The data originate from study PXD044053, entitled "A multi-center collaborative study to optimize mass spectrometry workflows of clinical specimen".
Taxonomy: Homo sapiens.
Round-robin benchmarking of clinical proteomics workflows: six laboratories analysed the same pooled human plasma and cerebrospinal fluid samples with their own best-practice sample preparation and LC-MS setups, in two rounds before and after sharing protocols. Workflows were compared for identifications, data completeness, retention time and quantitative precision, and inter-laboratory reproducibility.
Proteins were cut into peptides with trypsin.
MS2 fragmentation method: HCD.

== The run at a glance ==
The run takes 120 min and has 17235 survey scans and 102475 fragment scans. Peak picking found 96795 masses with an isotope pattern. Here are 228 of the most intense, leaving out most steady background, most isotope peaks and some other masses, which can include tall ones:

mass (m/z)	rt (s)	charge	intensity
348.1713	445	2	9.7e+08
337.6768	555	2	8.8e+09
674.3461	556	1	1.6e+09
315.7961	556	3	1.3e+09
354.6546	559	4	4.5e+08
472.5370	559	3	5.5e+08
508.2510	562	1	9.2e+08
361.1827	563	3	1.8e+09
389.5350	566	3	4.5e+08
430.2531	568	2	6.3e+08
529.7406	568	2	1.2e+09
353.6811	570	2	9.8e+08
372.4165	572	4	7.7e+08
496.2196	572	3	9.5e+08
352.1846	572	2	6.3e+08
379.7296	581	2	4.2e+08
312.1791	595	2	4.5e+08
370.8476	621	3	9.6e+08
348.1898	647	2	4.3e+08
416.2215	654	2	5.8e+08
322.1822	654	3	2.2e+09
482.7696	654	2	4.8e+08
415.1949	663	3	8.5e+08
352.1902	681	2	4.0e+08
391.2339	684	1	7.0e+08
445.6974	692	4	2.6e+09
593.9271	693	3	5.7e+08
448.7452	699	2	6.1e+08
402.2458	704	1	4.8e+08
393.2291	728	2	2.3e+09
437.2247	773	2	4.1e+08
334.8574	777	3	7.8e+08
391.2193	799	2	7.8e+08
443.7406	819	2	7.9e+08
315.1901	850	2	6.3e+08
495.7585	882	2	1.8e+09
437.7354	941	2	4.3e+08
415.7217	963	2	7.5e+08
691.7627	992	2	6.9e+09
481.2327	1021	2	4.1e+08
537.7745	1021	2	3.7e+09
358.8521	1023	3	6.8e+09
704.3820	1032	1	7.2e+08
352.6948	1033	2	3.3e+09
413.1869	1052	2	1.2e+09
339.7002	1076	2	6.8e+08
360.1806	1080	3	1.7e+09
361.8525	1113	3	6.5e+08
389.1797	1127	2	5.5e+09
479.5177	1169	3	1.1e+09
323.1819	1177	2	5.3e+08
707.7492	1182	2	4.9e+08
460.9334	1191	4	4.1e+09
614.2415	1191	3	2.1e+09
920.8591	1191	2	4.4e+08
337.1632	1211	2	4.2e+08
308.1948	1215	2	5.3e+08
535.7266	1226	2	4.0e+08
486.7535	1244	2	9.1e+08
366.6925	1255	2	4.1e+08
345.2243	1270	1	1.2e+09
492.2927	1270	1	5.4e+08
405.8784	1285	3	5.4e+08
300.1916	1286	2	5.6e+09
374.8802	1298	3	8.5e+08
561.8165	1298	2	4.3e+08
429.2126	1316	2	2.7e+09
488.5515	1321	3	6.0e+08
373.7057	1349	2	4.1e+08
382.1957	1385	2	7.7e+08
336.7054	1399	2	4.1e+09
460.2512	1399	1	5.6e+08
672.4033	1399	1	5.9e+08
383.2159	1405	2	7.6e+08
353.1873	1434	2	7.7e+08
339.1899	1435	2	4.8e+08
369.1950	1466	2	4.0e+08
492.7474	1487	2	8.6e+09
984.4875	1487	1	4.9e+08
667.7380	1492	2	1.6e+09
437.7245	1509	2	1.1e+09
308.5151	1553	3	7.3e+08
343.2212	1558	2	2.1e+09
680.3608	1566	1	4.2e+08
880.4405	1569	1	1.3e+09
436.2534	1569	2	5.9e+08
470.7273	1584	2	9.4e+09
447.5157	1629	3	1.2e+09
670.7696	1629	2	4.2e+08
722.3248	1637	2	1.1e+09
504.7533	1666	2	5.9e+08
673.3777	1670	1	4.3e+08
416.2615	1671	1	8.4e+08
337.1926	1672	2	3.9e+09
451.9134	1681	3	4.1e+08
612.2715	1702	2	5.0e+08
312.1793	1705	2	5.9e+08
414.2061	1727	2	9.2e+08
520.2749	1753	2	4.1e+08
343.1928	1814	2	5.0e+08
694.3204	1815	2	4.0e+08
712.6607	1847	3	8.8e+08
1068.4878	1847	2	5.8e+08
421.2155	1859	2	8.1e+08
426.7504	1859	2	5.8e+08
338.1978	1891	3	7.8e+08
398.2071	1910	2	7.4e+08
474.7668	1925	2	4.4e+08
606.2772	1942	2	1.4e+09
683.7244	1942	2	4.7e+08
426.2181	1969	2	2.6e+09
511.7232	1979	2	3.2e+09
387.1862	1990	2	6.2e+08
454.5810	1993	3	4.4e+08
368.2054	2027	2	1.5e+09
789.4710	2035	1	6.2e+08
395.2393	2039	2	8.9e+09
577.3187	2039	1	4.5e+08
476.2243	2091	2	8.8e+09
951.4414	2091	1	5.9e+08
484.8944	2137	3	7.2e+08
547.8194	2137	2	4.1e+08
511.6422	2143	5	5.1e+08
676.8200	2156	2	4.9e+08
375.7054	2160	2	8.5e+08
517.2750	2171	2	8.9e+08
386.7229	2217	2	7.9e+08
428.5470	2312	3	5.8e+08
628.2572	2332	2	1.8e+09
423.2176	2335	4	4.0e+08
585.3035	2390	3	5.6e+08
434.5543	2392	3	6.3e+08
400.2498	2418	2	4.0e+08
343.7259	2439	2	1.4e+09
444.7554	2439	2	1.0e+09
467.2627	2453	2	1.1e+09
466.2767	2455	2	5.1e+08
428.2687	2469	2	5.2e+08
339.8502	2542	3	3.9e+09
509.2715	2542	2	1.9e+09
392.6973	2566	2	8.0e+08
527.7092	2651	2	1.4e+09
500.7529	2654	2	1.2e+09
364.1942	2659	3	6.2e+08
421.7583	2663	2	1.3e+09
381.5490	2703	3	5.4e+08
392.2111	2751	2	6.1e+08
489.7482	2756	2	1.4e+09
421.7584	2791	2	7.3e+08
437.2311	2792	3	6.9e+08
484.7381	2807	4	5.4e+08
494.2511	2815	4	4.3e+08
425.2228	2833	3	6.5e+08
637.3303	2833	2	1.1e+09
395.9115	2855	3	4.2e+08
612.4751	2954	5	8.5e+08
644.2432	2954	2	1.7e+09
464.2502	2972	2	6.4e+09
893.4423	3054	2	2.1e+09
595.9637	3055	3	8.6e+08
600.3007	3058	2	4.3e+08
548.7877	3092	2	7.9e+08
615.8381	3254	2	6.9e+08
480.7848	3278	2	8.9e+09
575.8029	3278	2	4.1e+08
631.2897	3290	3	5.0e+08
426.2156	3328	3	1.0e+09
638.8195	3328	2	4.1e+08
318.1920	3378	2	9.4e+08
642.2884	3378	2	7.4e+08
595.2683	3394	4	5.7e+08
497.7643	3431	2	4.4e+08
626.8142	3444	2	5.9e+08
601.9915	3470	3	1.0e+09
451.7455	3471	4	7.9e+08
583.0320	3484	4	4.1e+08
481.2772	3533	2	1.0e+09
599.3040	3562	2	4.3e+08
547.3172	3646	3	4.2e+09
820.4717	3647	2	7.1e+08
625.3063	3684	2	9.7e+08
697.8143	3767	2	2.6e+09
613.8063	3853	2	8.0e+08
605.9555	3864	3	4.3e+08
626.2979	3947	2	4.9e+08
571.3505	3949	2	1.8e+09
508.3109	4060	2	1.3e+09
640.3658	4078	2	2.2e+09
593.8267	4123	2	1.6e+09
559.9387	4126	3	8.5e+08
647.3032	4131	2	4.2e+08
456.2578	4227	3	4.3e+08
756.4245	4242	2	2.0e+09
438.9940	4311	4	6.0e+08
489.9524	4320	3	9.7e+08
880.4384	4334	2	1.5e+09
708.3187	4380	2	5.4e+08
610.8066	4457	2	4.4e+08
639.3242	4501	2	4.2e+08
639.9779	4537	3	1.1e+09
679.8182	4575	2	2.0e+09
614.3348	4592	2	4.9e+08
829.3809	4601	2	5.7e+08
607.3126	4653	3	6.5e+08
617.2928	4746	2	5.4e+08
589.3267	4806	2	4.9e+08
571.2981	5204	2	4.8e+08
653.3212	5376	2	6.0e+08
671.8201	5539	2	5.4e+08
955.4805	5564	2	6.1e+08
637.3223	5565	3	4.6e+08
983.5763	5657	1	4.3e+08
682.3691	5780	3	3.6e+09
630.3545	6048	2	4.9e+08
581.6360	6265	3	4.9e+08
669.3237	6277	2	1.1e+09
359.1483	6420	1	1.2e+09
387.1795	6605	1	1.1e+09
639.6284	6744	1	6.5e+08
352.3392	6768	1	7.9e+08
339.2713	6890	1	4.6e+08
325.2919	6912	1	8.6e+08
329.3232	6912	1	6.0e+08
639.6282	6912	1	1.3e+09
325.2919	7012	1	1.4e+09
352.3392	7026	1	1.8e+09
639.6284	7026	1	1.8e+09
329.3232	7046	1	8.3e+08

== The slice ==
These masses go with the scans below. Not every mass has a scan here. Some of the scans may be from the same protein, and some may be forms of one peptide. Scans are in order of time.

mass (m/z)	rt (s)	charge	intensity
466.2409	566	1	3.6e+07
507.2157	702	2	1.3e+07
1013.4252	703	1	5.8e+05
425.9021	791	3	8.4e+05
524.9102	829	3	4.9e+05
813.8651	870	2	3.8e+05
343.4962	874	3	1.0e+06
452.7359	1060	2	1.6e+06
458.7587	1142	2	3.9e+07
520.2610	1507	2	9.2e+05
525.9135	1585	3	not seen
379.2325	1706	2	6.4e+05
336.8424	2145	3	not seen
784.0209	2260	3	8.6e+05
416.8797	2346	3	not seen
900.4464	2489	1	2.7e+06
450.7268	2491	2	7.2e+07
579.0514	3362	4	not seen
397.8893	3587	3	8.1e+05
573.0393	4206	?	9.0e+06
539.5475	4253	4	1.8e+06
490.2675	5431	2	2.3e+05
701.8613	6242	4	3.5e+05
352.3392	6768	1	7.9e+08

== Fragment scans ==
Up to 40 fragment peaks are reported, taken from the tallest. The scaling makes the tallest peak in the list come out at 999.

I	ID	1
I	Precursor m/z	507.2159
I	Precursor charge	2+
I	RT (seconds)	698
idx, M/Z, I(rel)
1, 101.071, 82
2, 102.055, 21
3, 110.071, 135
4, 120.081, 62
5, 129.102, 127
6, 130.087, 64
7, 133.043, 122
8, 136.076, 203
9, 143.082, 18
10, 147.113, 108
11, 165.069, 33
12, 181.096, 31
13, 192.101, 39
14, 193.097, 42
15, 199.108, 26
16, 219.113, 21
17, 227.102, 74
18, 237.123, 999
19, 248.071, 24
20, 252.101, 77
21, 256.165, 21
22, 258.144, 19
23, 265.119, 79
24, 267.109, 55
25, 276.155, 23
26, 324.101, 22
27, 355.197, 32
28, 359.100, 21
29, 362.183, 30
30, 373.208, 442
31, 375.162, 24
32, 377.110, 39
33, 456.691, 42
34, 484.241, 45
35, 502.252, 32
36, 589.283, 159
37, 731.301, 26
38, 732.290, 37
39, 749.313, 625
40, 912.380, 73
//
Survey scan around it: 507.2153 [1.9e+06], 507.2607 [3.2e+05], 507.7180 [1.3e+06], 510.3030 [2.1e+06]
Ranked matches:
#1 TYC[Carbamidomethyl]SEPEK: 0.99
Source protein: Ceruloplasmin (CP, P00450)
Assignments: imm E = 102.055 | y(1)-H2O = 129.102 | y(1)-NH3 = 130.087 | imm C(cam) = 133.043 | imm Y = 136.076 | y(1) = 147.113 | internal-EP-CO = 199.108 | internal-EP = 227.102 | a(2) = 237.123 | internal-C[Carbamidomethyl]S = 248.071 | y(2)-H2O = 258.144 | b(2) = 265.119 | y(2) = 276.155 | internal-YC[Carbamidomethyl] = 324.101 | y(3)-H2O = 355.197 | internal-C[Carbamidomethyl]SE-H2O = 359.100 | y(3) = 373.208 | y(6)²⁺ = 375.162 | internal-C[Carbamidomethyl]SE = 377.110 | y(7)²⁺ = 456.691 | y(4)-H2O = 484.241 | y(4) = 502.252 | y(5) = 589.283 | y(6)-H2O = 731.301 | y(6)-NH3 = 732.290 | y(6) = 749.313 | y(7) = 912.380

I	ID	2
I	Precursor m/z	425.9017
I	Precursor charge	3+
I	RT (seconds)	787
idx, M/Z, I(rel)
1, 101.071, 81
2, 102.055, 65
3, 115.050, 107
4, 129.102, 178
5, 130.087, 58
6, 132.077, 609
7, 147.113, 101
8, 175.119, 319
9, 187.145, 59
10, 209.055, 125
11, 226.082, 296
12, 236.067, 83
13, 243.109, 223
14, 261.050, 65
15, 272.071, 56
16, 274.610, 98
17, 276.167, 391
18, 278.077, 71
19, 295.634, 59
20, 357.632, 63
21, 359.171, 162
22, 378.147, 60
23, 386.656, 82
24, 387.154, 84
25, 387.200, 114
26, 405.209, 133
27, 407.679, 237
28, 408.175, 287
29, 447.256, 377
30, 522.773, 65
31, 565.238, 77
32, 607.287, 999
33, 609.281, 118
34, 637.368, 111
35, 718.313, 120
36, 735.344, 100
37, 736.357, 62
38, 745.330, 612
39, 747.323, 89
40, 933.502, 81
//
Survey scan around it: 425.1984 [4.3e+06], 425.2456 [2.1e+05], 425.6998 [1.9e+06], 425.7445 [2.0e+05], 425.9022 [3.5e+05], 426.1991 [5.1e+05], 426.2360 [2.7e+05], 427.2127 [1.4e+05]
Ranked matches:
#1 ITQDAQLK[Carbamidomethyl]SSK: 0.35
Source protein: Corticosteroid-binding globulin (SERPINA6, P08185), if the peptide is right
Assignments: imm Q = 101.071 | y(1)-H2O = 129.102 | y(1)-NH3 = 130.087 | y(1) = 147.113 | a(2) = 187.145 | y(9)-NH3²⁺ = 522.773 | y(8) = 933.502

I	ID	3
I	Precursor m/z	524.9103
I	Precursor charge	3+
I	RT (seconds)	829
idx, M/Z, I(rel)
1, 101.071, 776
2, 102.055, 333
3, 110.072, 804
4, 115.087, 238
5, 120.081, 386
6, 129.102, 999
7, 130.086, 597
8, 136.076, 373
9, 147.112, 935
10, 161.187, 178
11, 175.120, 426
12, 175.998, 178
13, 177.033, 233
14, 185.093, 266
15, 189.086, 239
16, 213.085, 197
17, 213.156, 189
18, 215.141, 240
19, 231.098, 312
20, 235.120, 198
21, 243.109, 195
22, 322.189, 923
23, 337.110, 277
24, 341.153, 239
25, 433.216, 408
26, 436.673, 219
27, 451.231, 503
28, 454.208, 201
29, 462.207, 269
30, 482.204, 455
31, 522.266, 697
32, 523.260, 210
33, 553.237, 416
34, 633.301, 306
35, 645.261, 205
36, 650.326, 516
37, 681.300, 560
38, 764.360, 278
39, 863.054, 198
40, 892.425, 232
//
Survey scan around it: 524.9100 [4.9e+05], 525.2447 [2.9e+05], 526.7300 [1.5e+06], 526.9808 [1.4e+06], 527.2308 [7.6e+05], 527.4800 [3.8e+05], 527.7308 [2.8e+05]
Ranked matches:
#1 SEHQAQQNQAEFR: 0.99
Source protein: Leukocyte immunoglobulin-like receptor subfamily A member 2 (LILRA2, Q8N149)
Assignments: imm Q = 101.071 | imm E = 102.055 | imm H = 110.072 | imm F = 120.081 | y(1) = 175.120 | a(2) = 189.086 | internal-QN = 243.109 | y(2) = 322.189 | b(6)²⁺ = 341.153 | y(3)-H2O = 433.216 | y(3) = 451.231 | a(4) = 454.208 | b(8)²⁺ = 462.207 | b(4) = 482.204 | y(4) = 522.266 | b(5) = 553.237 | y(5)-NH3 = 633.301 | y(5) = 650.326 | b(6) = 681.300 | y(6) = 764.360 | y(7) = 892.425

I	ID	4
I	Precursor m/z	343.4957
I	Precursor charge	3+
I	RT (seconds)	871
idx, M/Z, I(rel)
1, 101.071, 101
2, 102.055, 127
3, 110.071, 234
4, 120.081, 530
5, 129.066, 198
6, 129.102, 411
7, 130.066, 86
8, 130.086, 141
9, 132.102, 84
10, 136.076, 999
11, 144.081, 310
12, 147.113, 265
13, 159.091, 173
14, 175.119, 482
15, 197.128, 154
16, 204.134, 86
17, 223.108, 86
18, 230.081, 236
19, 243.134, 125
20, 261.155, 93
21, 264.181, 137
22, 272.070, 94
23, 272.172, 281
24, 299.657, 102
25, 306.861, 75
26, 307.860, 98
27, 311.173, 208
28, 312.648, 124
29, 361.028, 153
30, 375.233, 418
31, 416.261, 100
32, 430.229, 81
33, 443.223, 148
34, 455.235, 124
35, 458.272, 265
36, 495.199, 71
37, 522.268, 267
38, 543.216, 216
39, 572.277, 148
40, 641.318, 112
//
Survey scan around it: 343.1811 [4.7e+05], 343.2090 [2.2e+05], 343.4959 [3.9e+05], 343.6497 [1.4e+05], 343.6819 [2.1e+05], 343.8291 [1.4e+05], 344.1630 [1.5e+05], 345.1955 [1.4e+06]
Ranked matches:
#1 QC[Carbamidomethyl]VWGHNK: 0.98
Source protein: Peptidase inhibitor 16 (PI16, Q6UXB8)
Assignments: a(1) = 101.071 | imm H = 110.071 | y(1)-H2O = 129.102 | y(1)-NH3 = 130.086 | y(1) = 147.113 | imm W = 159.091 | y(2) = 261.155 | b(2)-NH3 = 272.070 | y(5)-NH3²⁺ = 312.648 | y(4) = 455.235 | y(5) = 641.318

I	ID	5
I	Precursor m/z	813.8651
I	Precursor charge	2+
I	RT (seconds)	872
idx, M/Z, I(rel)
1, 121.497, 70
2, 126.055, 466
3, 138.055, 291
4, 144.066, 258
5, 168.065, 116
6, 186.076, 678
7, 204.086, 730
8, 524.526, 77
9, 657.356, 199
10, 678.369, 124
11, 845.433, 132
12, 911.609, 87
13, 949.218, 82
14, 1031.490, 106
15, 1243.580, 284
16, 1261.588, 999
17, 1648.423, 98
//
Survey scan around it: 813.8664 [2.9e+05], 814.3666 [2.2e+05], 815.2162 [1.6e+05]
Ranked matches: not identified

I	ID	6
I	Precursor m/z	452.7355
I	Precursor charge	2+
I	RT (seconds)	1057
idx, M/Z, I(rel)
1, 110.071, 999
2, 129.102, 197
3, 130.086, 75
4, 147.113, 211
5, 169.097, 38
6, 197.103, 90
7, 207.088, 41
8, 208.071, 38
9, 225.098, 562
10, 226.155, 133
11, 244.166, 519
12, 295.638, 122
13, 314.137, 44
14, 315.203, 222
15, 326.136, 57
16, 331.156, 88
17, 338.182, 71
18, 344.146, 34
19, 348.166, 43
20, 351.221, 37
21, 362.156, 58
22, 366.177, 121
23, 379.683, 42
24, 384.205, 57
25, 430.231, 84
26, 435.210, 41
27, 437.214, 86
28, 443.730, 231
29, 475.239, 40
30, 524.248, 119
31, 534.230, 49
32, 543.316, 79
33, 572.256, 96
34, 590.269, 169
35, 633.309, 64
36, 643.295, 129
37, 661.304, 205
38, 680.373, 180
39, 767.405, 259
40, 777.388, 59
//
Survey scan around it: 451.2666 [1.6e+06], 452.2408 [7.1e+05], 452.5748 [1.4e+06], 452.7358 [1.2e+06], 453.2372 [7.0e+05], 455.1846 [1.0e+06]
Ranked matches:
#1 HSADLHPK: 0.75
Assignments: imm H = 110.071 | y(1)-H2O = 129.102 | y(1)-NH3 = 130.086 | y(1) = 147.113 | a(2) = 197.103 | b(2)-H2O = 207.088 | b(2) = 225.098 | y(2)-H2O = 226.155 | y(2) = 244.166 | b(6)²⁺ = 331.156 | internal-DLH = 366.177 | b(7)²⁺ = 379.683 | y(7)²⁺ = 384.205 | internal-ADLH = 437.214 | precursor-H2O²⁺ = 443.730 | b(5) = 524.248 | a(6) = 633.309 | b(6)-H2O = 643.295 | b(6) = 661.304 | y(6) = 680.373 | y(7) = 767.405

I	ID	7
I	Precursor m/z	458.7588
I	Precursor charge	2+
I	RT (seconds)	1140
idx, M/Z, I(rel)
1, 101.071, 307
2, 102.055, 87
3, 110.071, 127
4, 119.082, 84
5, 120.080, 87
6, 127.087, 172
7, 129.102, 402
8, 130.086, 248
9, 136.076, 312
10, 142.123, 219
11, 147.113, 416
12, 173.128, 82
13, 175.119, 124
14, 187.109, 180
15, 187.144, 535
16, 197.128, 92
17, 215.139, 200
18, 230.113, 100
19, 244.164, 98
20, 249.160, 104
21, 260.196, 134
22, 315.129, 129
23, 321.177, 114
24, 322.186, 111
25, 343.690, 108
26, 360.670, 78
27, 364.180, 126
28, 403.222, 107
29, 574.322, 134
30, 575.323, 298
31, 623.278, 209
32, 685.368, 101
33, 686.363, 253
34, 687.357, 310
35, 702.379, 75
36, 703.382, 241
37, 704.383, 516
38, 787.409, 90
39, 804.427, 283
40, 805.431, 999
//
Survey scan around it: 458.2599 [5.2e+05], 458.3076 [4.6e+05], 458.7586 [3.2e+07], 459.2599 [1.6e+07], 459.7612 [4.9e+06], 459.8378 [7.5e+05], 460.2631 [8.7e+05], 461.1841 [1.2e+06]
Ranked matches:
#1 ITQDAQLK: 0.95
Source protein: Corticosteroid-binding globulin (SERPINA6, P08185)
Assignments: imm Q = 101.071 | y(1)-H2O = 129.102 | y(1)-NH3 = 130.086 | y(1) = 147.113 | a(2) = 187.144 | b(2)-H2O = 197.128 | b(2) = 215.139 | y(2) = 260.196 | internal-QDA = 315.129 | y(5) = 574.322 | y(6) = 702.379

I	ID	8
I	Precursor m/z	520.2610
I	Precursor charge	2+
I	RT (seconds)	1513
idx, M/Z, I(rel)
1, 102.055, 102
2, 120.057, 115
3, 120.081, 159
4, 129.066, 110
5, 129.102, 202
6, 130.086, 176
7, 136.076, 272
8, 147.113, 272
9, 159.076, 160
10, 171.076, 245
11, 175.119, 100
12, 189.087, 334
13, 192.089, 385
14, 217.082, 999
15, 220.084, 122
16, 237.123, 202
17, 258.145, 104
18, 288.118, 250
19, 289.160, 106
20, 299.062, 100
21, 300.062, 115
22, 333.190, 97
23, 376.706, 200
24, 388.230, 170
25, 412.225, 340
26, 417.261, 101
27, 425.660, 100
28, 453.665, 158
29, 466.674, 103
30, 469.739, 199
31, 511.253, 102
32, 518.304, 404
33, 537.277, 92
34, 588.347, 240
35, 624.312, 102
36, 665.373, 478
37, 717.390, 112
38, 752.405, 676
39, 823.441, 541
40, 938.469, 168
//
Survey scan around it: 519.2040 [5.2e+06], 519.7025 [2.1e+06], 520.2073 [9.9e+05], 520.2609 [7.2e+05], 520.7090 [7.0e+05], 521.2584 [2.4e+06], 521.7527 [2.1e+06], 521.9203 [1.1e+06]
Ranked matches:
#1 TDASFTNRK: 0.99
Source protein: Ceruloplasmin (CP, P00450)
Assignments: imm F = 120.081 | y(1)-H2O = 129.102 | y(1)-NH3 = 130.086 | y(1) = 147.113 | internal-AS = 159.076 | a(2) = 189.087 | b(2) = 217.082 | b(3) = 288.118 | y(5)²⁺ = 333.190 | y(6)²⁺ = 376.706 | y(7)²⁺ = 412.225 | y(3) = 417.261 | y(8)²⁺ = 469.739 | precursor-H2O²⁺ = 511.253 | y(4) = 518.304 | y(5) = 665.373 | y(6) = 752.405 | y(7) = 823.441 | y(8) = 938.469

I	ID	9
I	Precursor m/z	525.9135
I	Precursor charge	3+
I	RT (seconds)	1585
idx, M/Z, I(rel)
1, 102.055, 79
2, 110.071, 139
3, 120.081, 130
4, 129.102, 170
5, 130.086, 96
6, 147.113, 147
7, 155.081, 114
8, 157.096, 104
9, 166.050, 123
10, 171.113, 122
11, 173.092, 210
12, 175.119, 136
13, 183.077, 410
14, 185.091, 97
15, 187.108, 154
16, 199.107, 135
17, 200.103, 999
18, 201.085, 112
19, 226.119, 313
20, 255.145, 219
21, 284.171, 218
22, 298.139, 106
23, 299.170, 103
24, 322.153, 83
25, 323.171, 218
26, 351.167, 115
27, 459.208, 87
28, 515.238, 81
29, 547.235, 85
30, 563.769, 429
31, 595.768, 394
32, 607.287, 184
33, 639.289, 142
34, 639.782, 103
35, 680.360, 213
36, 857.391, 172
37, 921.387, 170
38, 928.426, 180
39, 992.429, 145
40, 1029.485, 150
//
Ranked matches:
#1 AQVSPTASDM[Oxidation]LHM[Oxidation]R: 0.99
Source protein: Peptidase inhibitor 16 (PI16, Q6UXB8)
Assignments: imm H = 110.071 | internal-TA-H2O = 155.081 | internal-SP-CO = 157.096 | internal-PT-CO = 171.113 | internal-TA = 173.092 | y(1) = 175.119 | b(2)-NH3 = 183.077 | internal-SP = 185.091 | internal-VS = 187.108 | internal-PT = 199.107 | b(2) = 200.103 | b(3) = 299.170 | y(2) = 322.153 | y(3) = 459.208 | y(9)-CH4SO²⁺ = 515.238 | y(9)²⁺ = 547.235 | y(10)-CH4SO²⁺ = 563.769 | y(10)²⁺ = 595.768 | y(11)-CH4SO²⁺ = 607.287 | y(11)²⁺ = 639.289 | b(9) = 857.391 | y(7) = 921.387 | y(8)-CH4SO = 928.426 | y(8) = 992.429

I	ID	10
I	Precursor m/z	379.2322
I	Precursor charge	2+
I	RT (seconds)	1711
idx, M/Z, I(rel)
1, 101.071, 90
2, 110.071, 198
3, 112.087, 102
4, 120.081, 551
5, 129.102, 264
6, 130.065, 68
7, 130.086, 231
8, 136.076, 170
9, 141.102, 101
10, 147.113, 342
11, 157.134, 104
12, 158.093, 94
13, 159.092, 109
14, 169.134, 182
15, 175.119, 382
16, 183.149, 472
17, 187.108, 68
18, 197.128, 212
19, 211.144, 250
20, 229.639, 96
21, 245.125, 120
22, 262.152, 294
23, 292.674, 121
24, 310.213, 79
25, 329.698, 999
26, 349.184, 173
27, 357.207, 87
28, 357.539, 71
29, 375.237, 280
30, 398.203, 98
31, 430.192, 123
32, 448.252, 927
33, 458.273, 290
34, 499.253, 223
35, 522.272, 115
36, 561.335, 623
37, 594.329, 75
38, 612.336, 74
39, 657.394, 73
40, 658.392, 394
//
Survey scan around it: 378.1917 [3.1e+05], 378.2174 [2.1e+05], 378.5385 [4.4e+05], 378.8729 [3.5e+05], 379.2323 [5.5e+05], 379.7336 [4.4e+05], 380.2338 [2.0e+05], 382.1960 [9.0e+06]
Ranked matches:
#1 VPIVSSR: 0.99
Source protein: Transmembrane protein 132D (TMEM132D, Q14C87)
Assignments: imm R-NH3 = 112.087 | y(1)-NH3 = 158.093 | a(2) = 169.134 | y(1) = 175.119 | internal-PI-CO = 183.149 | internal-VS = 187.108 | b(2) = 197.128 | internal-PI = 211.144 | y(2)-NH3 = 245.125 | y(2) = 262.152 | b(3) = 310.213 | y(6)²⁺ = 329.698 | y(3) = 349.184 | y(4) = 448.252 | y(5) = 561.335 | y(6) = 658.392

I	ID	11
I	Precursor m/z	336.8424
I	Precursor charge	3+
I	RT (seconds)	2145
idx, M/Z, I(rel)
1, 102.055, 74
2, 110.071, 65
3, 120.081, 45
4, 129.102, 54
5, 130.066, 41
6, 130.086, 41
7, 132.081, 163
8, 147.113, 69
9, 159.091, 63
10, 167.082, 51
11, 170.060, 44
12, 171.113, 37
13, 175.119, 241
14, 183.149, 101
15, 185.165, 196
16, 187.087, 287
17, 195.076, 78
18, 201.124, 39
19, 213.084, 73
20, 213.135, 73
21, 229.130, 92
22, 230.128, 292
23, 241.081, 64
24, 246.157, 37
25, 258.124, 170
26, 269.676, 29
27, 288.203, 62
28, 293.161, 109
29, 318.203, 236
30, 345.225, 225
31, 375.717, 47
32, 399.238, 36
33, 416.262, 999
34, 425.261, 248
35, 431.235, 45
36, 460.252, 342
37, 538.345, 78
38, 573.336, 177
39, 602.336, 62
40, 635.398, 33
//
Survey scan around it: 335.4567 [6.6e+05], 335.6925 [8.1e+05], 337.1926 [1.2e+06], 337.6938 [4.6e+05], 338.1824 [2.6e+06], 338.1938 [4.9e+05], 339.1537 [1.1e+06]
Ranked matches:
#1 EEDPIHLR: 0.99
Source protein: Low affinity immunoglobulin gamma Fc region receptor III-A (FCGR3A, P08637) (or a close relative)
Assignments: a(1) = 102.055 | imm H = 110.071 | y(1) = 175.119 | y(3)²⁺ = 213.135 | b(2)-H2O = 241.081 | y(4)²⁺ = 269.676 | y(2) = 288.203 | y(5)²⁺ = 318.203 | y(6)²⁺ = 375.717 | y(3) = 425.261 | y(7)-H2O²⁺ = 431.235 | y(4) = 538.345 | y(5) = 635.398

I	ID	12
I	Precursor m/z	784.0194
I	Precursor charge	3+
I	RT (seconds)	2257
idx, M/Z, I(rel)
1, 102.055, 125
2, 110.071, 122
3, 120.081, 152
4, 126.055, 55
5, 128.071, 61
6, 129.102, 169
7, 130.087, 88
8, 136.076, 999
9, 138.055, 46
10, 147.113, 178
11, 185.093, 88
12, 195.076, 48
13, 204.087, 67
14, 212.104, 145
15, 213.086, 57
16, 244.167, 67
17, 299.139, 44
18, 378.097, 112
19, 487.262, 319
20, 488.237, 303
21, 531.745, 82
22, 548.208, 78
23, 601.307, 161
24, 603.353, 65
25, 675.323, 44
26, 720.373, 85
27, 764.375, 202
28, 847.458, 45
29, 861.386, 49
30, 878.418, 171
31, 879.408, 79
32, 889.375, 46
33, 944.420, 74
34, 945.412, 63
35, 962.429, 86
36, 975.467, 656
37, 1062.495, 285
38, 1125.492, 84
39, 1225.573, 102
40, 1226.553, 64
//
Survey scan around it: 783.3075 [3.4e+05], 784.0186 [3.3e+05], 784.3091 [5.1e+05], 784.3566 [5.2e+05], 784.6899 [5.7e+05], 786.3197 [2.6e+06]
Ranked matches:
#1 FNK[Carbamidomethyl]NNEGTYYSPNYNPQSR: 0.55
#2 [Carbamidomethyl]-FNKNNEGTYYSPNYNPQSR: 0.15
Positional isomers that this scan does not fully resolve.
Source protein: Ceruloplasmin (CP, P00450), if the peptide is right
Assignments (first sequence): imm E = 102.055 | imm F = 120.081 | imm Y = 136.076 | internal-SP = 185.093 | internal-PN = 212.104 | y(4) = 487.262 | y(8)²⁺ = 488.237 | y(9)²⁺ = 531.745 | y(5) = 601.307 | b(5) = 675.323 | y(6) = 764.375 | b(7) = 861.386 | y(7) = 878.418 | b(8)-H2O = 944.420 | b(8)-NH3 = 945.412 | b(8) = 962.429 | y(8) = 975.467 | y(9) = 1062.495 | b(9) = 1125.492 | y(10) = 1225.573

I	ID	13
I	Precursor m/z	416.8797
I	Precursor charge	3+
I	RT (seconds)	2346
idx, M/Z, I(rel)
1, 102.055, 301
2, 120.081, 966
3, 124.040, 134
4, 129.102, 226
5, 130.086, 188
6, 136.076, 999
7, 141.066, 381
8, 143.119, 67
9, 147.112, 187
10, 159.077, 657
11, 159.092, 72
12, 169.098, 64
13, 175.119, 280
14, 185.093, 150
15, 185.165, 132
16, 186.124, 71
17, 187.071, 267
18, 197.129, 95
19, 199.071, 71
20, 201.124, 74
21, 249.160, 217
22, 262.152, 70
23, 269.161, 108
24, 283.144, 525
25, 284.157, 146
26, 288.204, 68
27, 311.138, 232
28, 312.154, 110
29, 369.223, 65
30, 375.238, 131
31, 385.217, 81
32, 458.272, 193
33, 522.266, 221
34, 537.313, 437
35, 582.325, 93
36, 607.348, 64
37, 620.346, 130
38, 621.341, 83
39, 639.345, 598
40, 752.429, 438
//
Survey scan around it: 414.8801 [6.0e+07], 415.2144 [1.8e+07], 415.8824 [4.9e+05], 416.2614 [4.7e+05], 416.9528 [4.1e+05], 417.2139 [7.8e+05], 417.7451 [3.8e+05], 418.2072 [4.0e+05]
Ranked matches:
#1 GEFYIGSK[Carbamidomethyl]YK: 0.70
Source protein: Ceruloplasmin (CP, P00450), if the peptide is right
Assignments: imm E = 102.055 | imm F = 120.081 | y(1)-H2O = 129.102 | y(1)-NH3 = 130.086 | imm Y = 136.076 | y(1) = 147.112 | a(2) = 159.077 | b(2) = 187.071 | internal-FY-CO = 283.144 | internal-FY = 311.138 | y(4) = 582.325 | y(5)-H2O = 621.341 | y(5) = 639.345 | y(6) = 752.429

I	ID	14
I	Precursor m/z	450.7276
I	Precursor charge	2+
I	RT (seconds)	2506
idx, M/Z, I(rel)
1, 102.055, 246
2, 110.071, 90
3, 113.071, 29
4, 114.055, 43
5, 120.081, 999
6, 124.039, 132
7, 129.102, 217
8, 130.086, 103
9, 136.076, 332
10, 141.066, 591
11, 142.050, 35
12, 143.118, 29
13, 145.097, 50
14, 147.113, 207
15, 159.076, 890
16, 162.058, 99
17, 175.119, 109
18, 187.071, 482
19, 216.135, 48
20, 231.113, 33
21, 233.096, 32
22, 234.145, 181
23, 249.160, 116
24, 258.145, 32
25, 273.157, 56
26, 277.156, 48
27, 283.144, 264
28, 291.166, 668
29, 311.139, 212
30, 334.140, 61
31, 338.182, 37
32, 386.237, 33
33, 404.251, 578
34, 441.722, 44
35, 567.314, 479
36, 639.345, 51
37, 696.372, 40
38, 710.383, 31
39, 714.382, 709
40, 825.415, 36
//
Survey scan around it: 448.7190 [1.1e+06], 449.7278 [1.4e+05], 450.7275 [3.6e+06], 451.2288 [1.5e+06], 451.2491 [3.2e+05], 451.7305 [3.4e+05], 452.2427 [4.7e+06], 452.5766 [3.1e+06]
Ranked matches:
#1 GEFYIGSK: 0.99
Source protein: Ceruloplasmin (CP, P00450)
Assignments: imm E = 102.055 | imm F = 120.081 | y(1)-H2O = 129.102 | y(1)-NH3 = 130.086 | imm Y = 136.076 | y(1) = 147.113 | a(2) = 159.076 | b(2) = 187.071 | y(2)-H2O = 216.135 | y(2) = 234.145 | internal-YI-CO = 249.160 | internal-IGS = 258.145 | y(3)-H2O = 273.157 | internal-YI = 277.156 | internal-FY-CO = 283.144 | y(3) = 291.166 | internal-FY = 311.139 | b(3) = 334.140 | y(4)-H2O = 386.237 | y(4) = 404.251 | precursor-H2O²⁺ = 441.722 | y(5) = 567.314 | y(6)-H2O = 696.372 | y(6) = 714.382 | y(7)-H2O = 825.415

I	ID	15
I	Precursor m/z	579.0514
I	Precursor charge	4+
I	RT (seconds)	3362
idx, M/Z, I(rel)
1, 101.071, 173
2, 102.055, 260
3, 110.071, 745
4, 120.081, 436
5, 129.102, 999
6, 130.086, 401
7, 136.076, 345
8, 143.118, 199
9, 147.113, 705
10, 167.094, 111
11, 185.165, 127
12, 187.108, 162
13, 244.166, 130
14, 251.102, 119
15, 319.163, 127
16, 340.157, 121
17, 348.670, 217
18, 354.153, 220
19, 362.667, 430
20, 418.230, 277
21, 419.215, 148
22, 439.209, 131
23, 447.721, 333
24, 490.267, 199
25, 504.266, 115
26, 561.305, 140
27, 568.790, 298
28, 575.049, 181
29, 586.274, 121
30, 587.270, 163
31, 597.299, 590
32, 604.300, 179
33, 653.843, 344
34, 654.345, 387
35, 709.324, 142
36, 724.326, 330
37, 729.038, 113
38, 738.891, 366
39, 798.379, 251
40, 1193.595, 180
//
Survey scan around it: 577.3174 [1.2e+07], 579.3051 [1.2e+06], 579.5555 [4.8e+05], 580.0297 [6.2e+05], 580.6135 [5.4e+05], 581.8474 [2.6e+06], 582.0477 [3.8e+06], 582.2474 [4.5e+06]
Ranked matches:
#1 KAEEEHLGILGPQLH[Carbamidomethyl]ADVGDK: 0.90
Source protein: Ceruloplasmin (CP, P00450)
Assignments: imm Q = 101.071 | imm E = 102.055 | imm H = 110.071 | y(1)-H2O = 129.102 | y(1)-NH3 = 130.086 | y(1) = 147.113 | y(3) = 319.163 | b(6)-NH3²⁺ = 354.153 | b(6)²⁺ = 362.667 | y(4) = 418.230 | b(7)²⁺ = 419.215 | b(8)-NH3²⁺ = 439.209 | b(8)²⁺ = 447.721 | b(9)²⁺ = 504.266 | y(10)²⁺ = 568.790 | b(5) = 587.270 | y(11)²⁺ = 597.299 | y(6) = 604.300 | y(12)²⁺ = 653.843 | y(12)²⁺ iso1 = 654.345 | b(6) = 724.326 | y(20)³⁺ = 729.038 | y(14)²⁺ = 738.891 | y(7) = 798.379 | y(11) = 1193.595

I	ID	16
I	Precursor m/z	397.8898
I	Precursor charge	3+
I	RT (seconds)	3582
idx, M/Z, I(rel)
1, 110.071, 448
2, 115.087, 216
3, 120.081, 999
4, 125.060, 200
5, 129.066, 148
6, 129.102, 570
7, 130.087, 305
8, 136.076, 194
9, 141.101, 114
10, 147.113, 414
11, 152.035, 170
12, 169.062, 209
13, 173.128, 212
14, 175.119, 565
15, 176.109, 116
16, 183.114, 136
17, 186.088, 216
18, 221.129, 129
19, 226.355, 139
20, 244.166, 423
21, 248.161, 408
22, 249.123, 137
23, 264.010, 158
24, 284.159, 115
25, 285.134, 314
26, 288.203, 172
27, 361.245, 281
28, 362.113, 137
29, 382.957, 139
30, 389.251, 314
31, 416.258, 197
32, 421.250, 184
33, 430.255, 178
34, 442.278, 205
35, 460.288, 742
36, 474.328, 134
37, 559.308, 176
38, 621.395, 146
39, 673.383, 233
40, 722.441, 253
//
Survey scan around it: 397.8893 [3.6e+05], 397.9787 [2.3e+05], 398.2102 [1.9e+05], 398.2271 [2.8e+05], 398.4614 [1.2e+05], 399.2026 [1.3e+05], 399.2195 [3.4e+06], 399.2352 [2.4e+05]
Ranked matches:
#1 GQFHTFLLTK: 0.99
Source protein: Leukocyte immunoglobulin-like receptor subfamily A member 2 (LILRA2, Q8N149)
Assignments: imm H = 110.071 | imm F = 120.081 | y(1)-H2O = 129.102 | y(1)-NH3 = 130.087 | y(1) = 147.113 | b(2)-NH3 = 169.062 | b(2) = 186.088 | internal-TF-CO = 221.129 | y(2) = 248.161 | internal-TF = 249.123 | internal-FH = 285.134 | y(3) = 361.245 | y(7)-H2O²⁺ = 421.250 | y(7)²⁺ = 430.255 | y(4) = 474.328 | y(9)-NH3²⁺ = 559.308 | y(5) = 621.395 | y(6) = 722.441

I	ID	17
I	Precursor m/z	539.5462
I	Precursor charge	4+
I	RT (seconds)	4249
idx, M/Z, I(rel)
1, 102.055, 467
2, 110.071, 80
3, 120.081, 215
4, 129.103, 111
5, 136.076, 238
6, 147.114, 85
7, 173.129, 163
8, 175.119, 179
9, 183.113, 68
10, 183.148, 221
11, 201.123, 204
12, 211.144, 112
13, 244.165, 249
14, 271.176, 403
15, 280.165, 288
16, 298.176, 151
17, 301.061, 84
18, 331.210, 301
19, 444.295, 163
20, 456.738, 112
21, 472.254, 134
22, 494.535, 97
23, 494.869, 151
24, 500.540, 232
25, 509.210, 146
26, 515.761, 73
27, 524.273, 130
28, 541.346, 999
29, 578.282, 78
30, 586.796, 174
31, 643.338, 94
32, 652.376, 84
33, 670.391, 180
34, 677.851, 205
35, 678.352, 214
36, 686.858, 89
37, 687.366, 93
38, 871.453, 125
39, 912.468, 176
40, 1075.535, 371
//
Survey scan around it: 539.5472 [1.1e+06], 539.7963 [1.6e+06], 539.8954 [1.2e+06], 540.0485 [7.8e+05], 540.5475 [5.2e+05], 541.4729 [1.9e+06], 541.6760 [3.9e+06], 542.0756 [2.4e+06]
Ranked matches:
#1 VTFHNK[Carbamidomethyl]GAYPLSIEPIGVR: 0.45
#2 VTFH[Carbamidomethyl]NKGAYPLSIEPIGVR: 0.25
Positional isomers that this scan does not fully resolve.
Source protein: Ceruloplasmin (CP, P00450), if the peptide is right
Assignments (first sequence): imm E = 102.055 | imm H = 110.071 | imm F = 120.081 | imm Y = 136.076 | a(2) = 173.129 | y(1) = 175.119 | b(2)-H2O = 183.113 | internal-PL-CO = 183.148 | b(2) = 201.123 | internal-PL = 211.144 | y(5)²⁺ = 271.176 | internal-PLS-H2O = 280.165 | internal-PLS = 298.176 | y(3) = 331.210 | y(4) = 444.295 | b(8)²⁺ = 456.738 | y(5) = 541.346 | b(10)-NH3²⁺ = 578.282 | b(10)²⁺ = 586.796 | b(11)²⁺ = 643.338 | y(6)-H2O = 652.376 | y(6) = 670.391 | b(12)-H2O²⁺ = 677.851 | b(12)-H2O²⁺ iso1 = 678.352 | b(12)²⁺ = 686.858 | b(12)²⁺ iso1 = 687.366 | b(8) = 912.468 | b(9) = 1075.535

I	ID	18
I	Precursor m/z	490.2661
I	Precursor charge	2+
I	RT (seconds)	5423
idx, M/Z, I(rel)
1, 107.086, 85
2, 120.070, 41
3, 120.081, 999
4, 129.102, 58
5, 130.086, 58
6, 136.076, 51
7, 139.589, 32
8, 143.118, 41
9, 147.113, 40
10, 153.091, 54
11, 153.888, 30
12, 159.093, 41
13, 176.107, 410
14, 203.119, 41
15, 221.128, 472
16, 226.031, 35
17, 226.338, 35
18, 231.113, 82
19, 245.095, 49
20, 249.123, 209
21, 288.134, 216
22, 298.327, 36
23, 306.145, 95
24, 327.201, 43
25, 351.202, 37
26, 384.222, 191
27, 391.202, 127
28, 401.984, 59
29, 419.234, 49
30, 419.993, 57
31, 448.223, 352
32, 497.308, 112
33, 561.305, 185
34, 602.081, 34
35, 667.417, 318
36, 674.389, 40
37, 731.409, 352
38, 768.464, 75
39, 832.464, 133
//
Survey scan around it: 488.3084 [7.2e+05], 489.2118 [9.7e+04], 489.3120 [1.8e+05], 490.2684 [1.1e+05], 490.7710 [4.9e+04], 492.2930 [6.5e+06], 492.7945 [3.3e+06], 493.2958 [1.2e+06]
Ranked matches:
#1 FTGLIGPM[Oxidation]K: 0.90
#2 FTGLIGP[Oxidation]MK: 0.10
Positional isomers that this scan does not fully resolve.
Source protein: Ceruloplasmin (CP, P00450)
Assignments (first sequence): imm F = 120.081 | y(1)-H2O = 129.102 | y(1)-NH3 = 130.086 | y(1) = 147.113 | a(2) = 221.128 | b(2)-H2O = 231.113 | internal-PM[Oxidation] = 245.095 | b(2) = 249.123 | b(3)-H2O = 288.134 | b(3) = 306.145 | y(3)-CH4SO = 327.201 | y(4)-CH4SO = 384.222 | y(3) = 391.202 | b(4) = 419.234 | y(4) = 448.223 | y(5)-CH4SO = 497.308 | y(5) = 561.305 | y(7)-CH4SO = 667.417 | y(6) = 674.389 | y(7) = 731.409 | y(8)-CH4SO = 768.464 | y(8) = 832.464

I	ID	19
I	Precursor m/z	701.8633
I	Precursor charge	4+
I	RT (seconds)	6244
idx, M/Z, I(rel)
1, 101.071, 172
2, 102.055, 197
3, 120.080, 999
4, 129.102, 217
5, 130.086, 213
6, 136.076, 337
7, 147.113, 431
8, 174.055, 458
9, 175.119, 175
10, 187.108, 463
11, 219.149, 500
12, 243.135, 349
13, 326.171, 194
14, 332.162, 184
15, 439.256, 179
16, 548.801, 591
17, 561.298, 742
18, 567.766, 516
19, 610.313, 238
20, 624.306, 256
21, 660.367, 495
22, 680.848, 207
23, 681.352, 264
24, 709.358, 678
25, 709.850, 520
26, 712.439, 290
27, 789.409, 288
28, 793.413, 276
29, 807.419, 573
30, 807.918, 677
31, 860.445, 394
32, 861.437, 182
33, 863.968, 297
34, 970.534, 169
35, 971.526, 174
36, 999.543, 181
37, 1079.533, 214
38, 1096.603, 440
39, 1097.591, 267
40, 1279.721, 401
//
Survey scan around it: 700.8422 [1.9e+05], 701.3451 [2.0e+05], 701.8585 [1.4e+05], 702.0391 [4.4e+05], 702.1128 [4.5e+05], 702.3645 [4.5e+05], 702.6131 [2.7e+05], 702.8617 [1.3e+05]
Ranked matches:
#1 ERGPEEEHLGILGPVIW[Dioxidation]AEVGDTIR: 0.40
Source protein: Ceruloplasmin (CP, P00450), if the peptide is right
Assignments: a(1) = 102.055 | y(1) = 175.119 | y(5) = 561.298 | b(10)²⁺ = 567.766 | b(11)²⁺ = 624.306 | y(6) = 660.367 | b(12)²⁺ = 680.848 | b(12)²⁺ iso1 = 681.352 | b(13)²⁺ = 709.358 | y(7) = 789.409 | b(15)²⁺ = 807.419 | b(15)²⁺ iso1 = 807.918 | y(8) = 860.445 | b(16)²⁺ = 863.968

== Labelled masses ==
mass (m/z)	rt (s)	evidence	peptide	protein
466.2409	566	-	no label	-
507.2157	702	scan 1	TYC[Carbamidomethyl]SEPEK	CP
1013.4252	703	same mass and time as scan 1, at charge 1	TYC[Carbamidomethyl]SEPEK	CP
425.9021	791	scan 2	ITQDAQLK[Carbamidomethyl]SSK (only a guess)	SERPINA6, if the peptide is right
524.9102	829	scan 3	SEHQAQQNQAEFR	LILRA2
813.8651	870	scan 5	no label	-
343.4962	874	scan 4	QC[Carbamidomethyl]VWGHNK	PI16
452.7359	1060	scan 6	HSADLHPK (uncertain)	-
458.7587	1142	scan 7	ITQDAQLK	SERPINA6
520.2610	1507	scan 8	TDASFTNRK	CP
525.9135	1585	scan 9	AQVSPTASDM[Oxidation]LHM[Oxidation]R	PI16
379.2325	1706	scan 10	VPIVSSR	TMEM132D
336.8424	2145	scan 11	EEDPIHLR	FCGR3A (or a close relative)
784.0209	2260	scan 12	FNK[Carbamidomethyl]NNEGTYYSPNYNPQSR (uncertain)	CP, if the peptide is right
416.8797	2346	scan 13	GEFYIGSK[Carbamidomethyl]YK (uncertain)	CP, if the peptide is right
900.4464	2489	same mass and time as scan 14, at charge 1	GEFYIGSK	CP
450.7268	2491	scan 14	GEFYIGSK	CP
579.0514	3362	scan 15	KAEEEHLGILGPQLH[Carbamidomethyl]ADVGDK	CP
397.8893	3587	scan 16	GQFHTFLLTK	LILRA2
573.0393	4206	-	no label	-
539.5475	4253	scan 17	VTFHNK[Carbamidomethyl]GAYPLSIEPIGVR (only a guess)	CP, if the peptide is right
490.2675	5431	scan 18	FTGLIGPM[Oxidation]K (site uncertain)	CP
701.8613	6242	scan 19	ERGPEEEHLGILGPVIW[Dioxidation]AEVGDTIR (only a guess)	CP, if the peptide is right
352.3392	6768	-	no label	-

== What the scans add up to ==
- Scans 1, 8, 14, 15 and 18: 5 peptides of Ceruloplasmin (CP, P00450). These scans cover residues 238-245, 429-437, 550-558, 771-778 and 799-819 of its 1065 residues. Scans 12, 13, 17 and 19 may belong here too.
- Scans 3 and 16: 2 peptides of Leukocyte immunoglobulin-like receptor subfamily A member 2 (LILRA2, Q8N149). These scans cover residues 348-357 and 369-381 of its 483 residues.
- Scans 4 and 9: 2 peptides of Peptidase inhibitor 16 (PI16, Q6UXB8). These scans cover residues 45-58 and 73-80 of its 463 residues.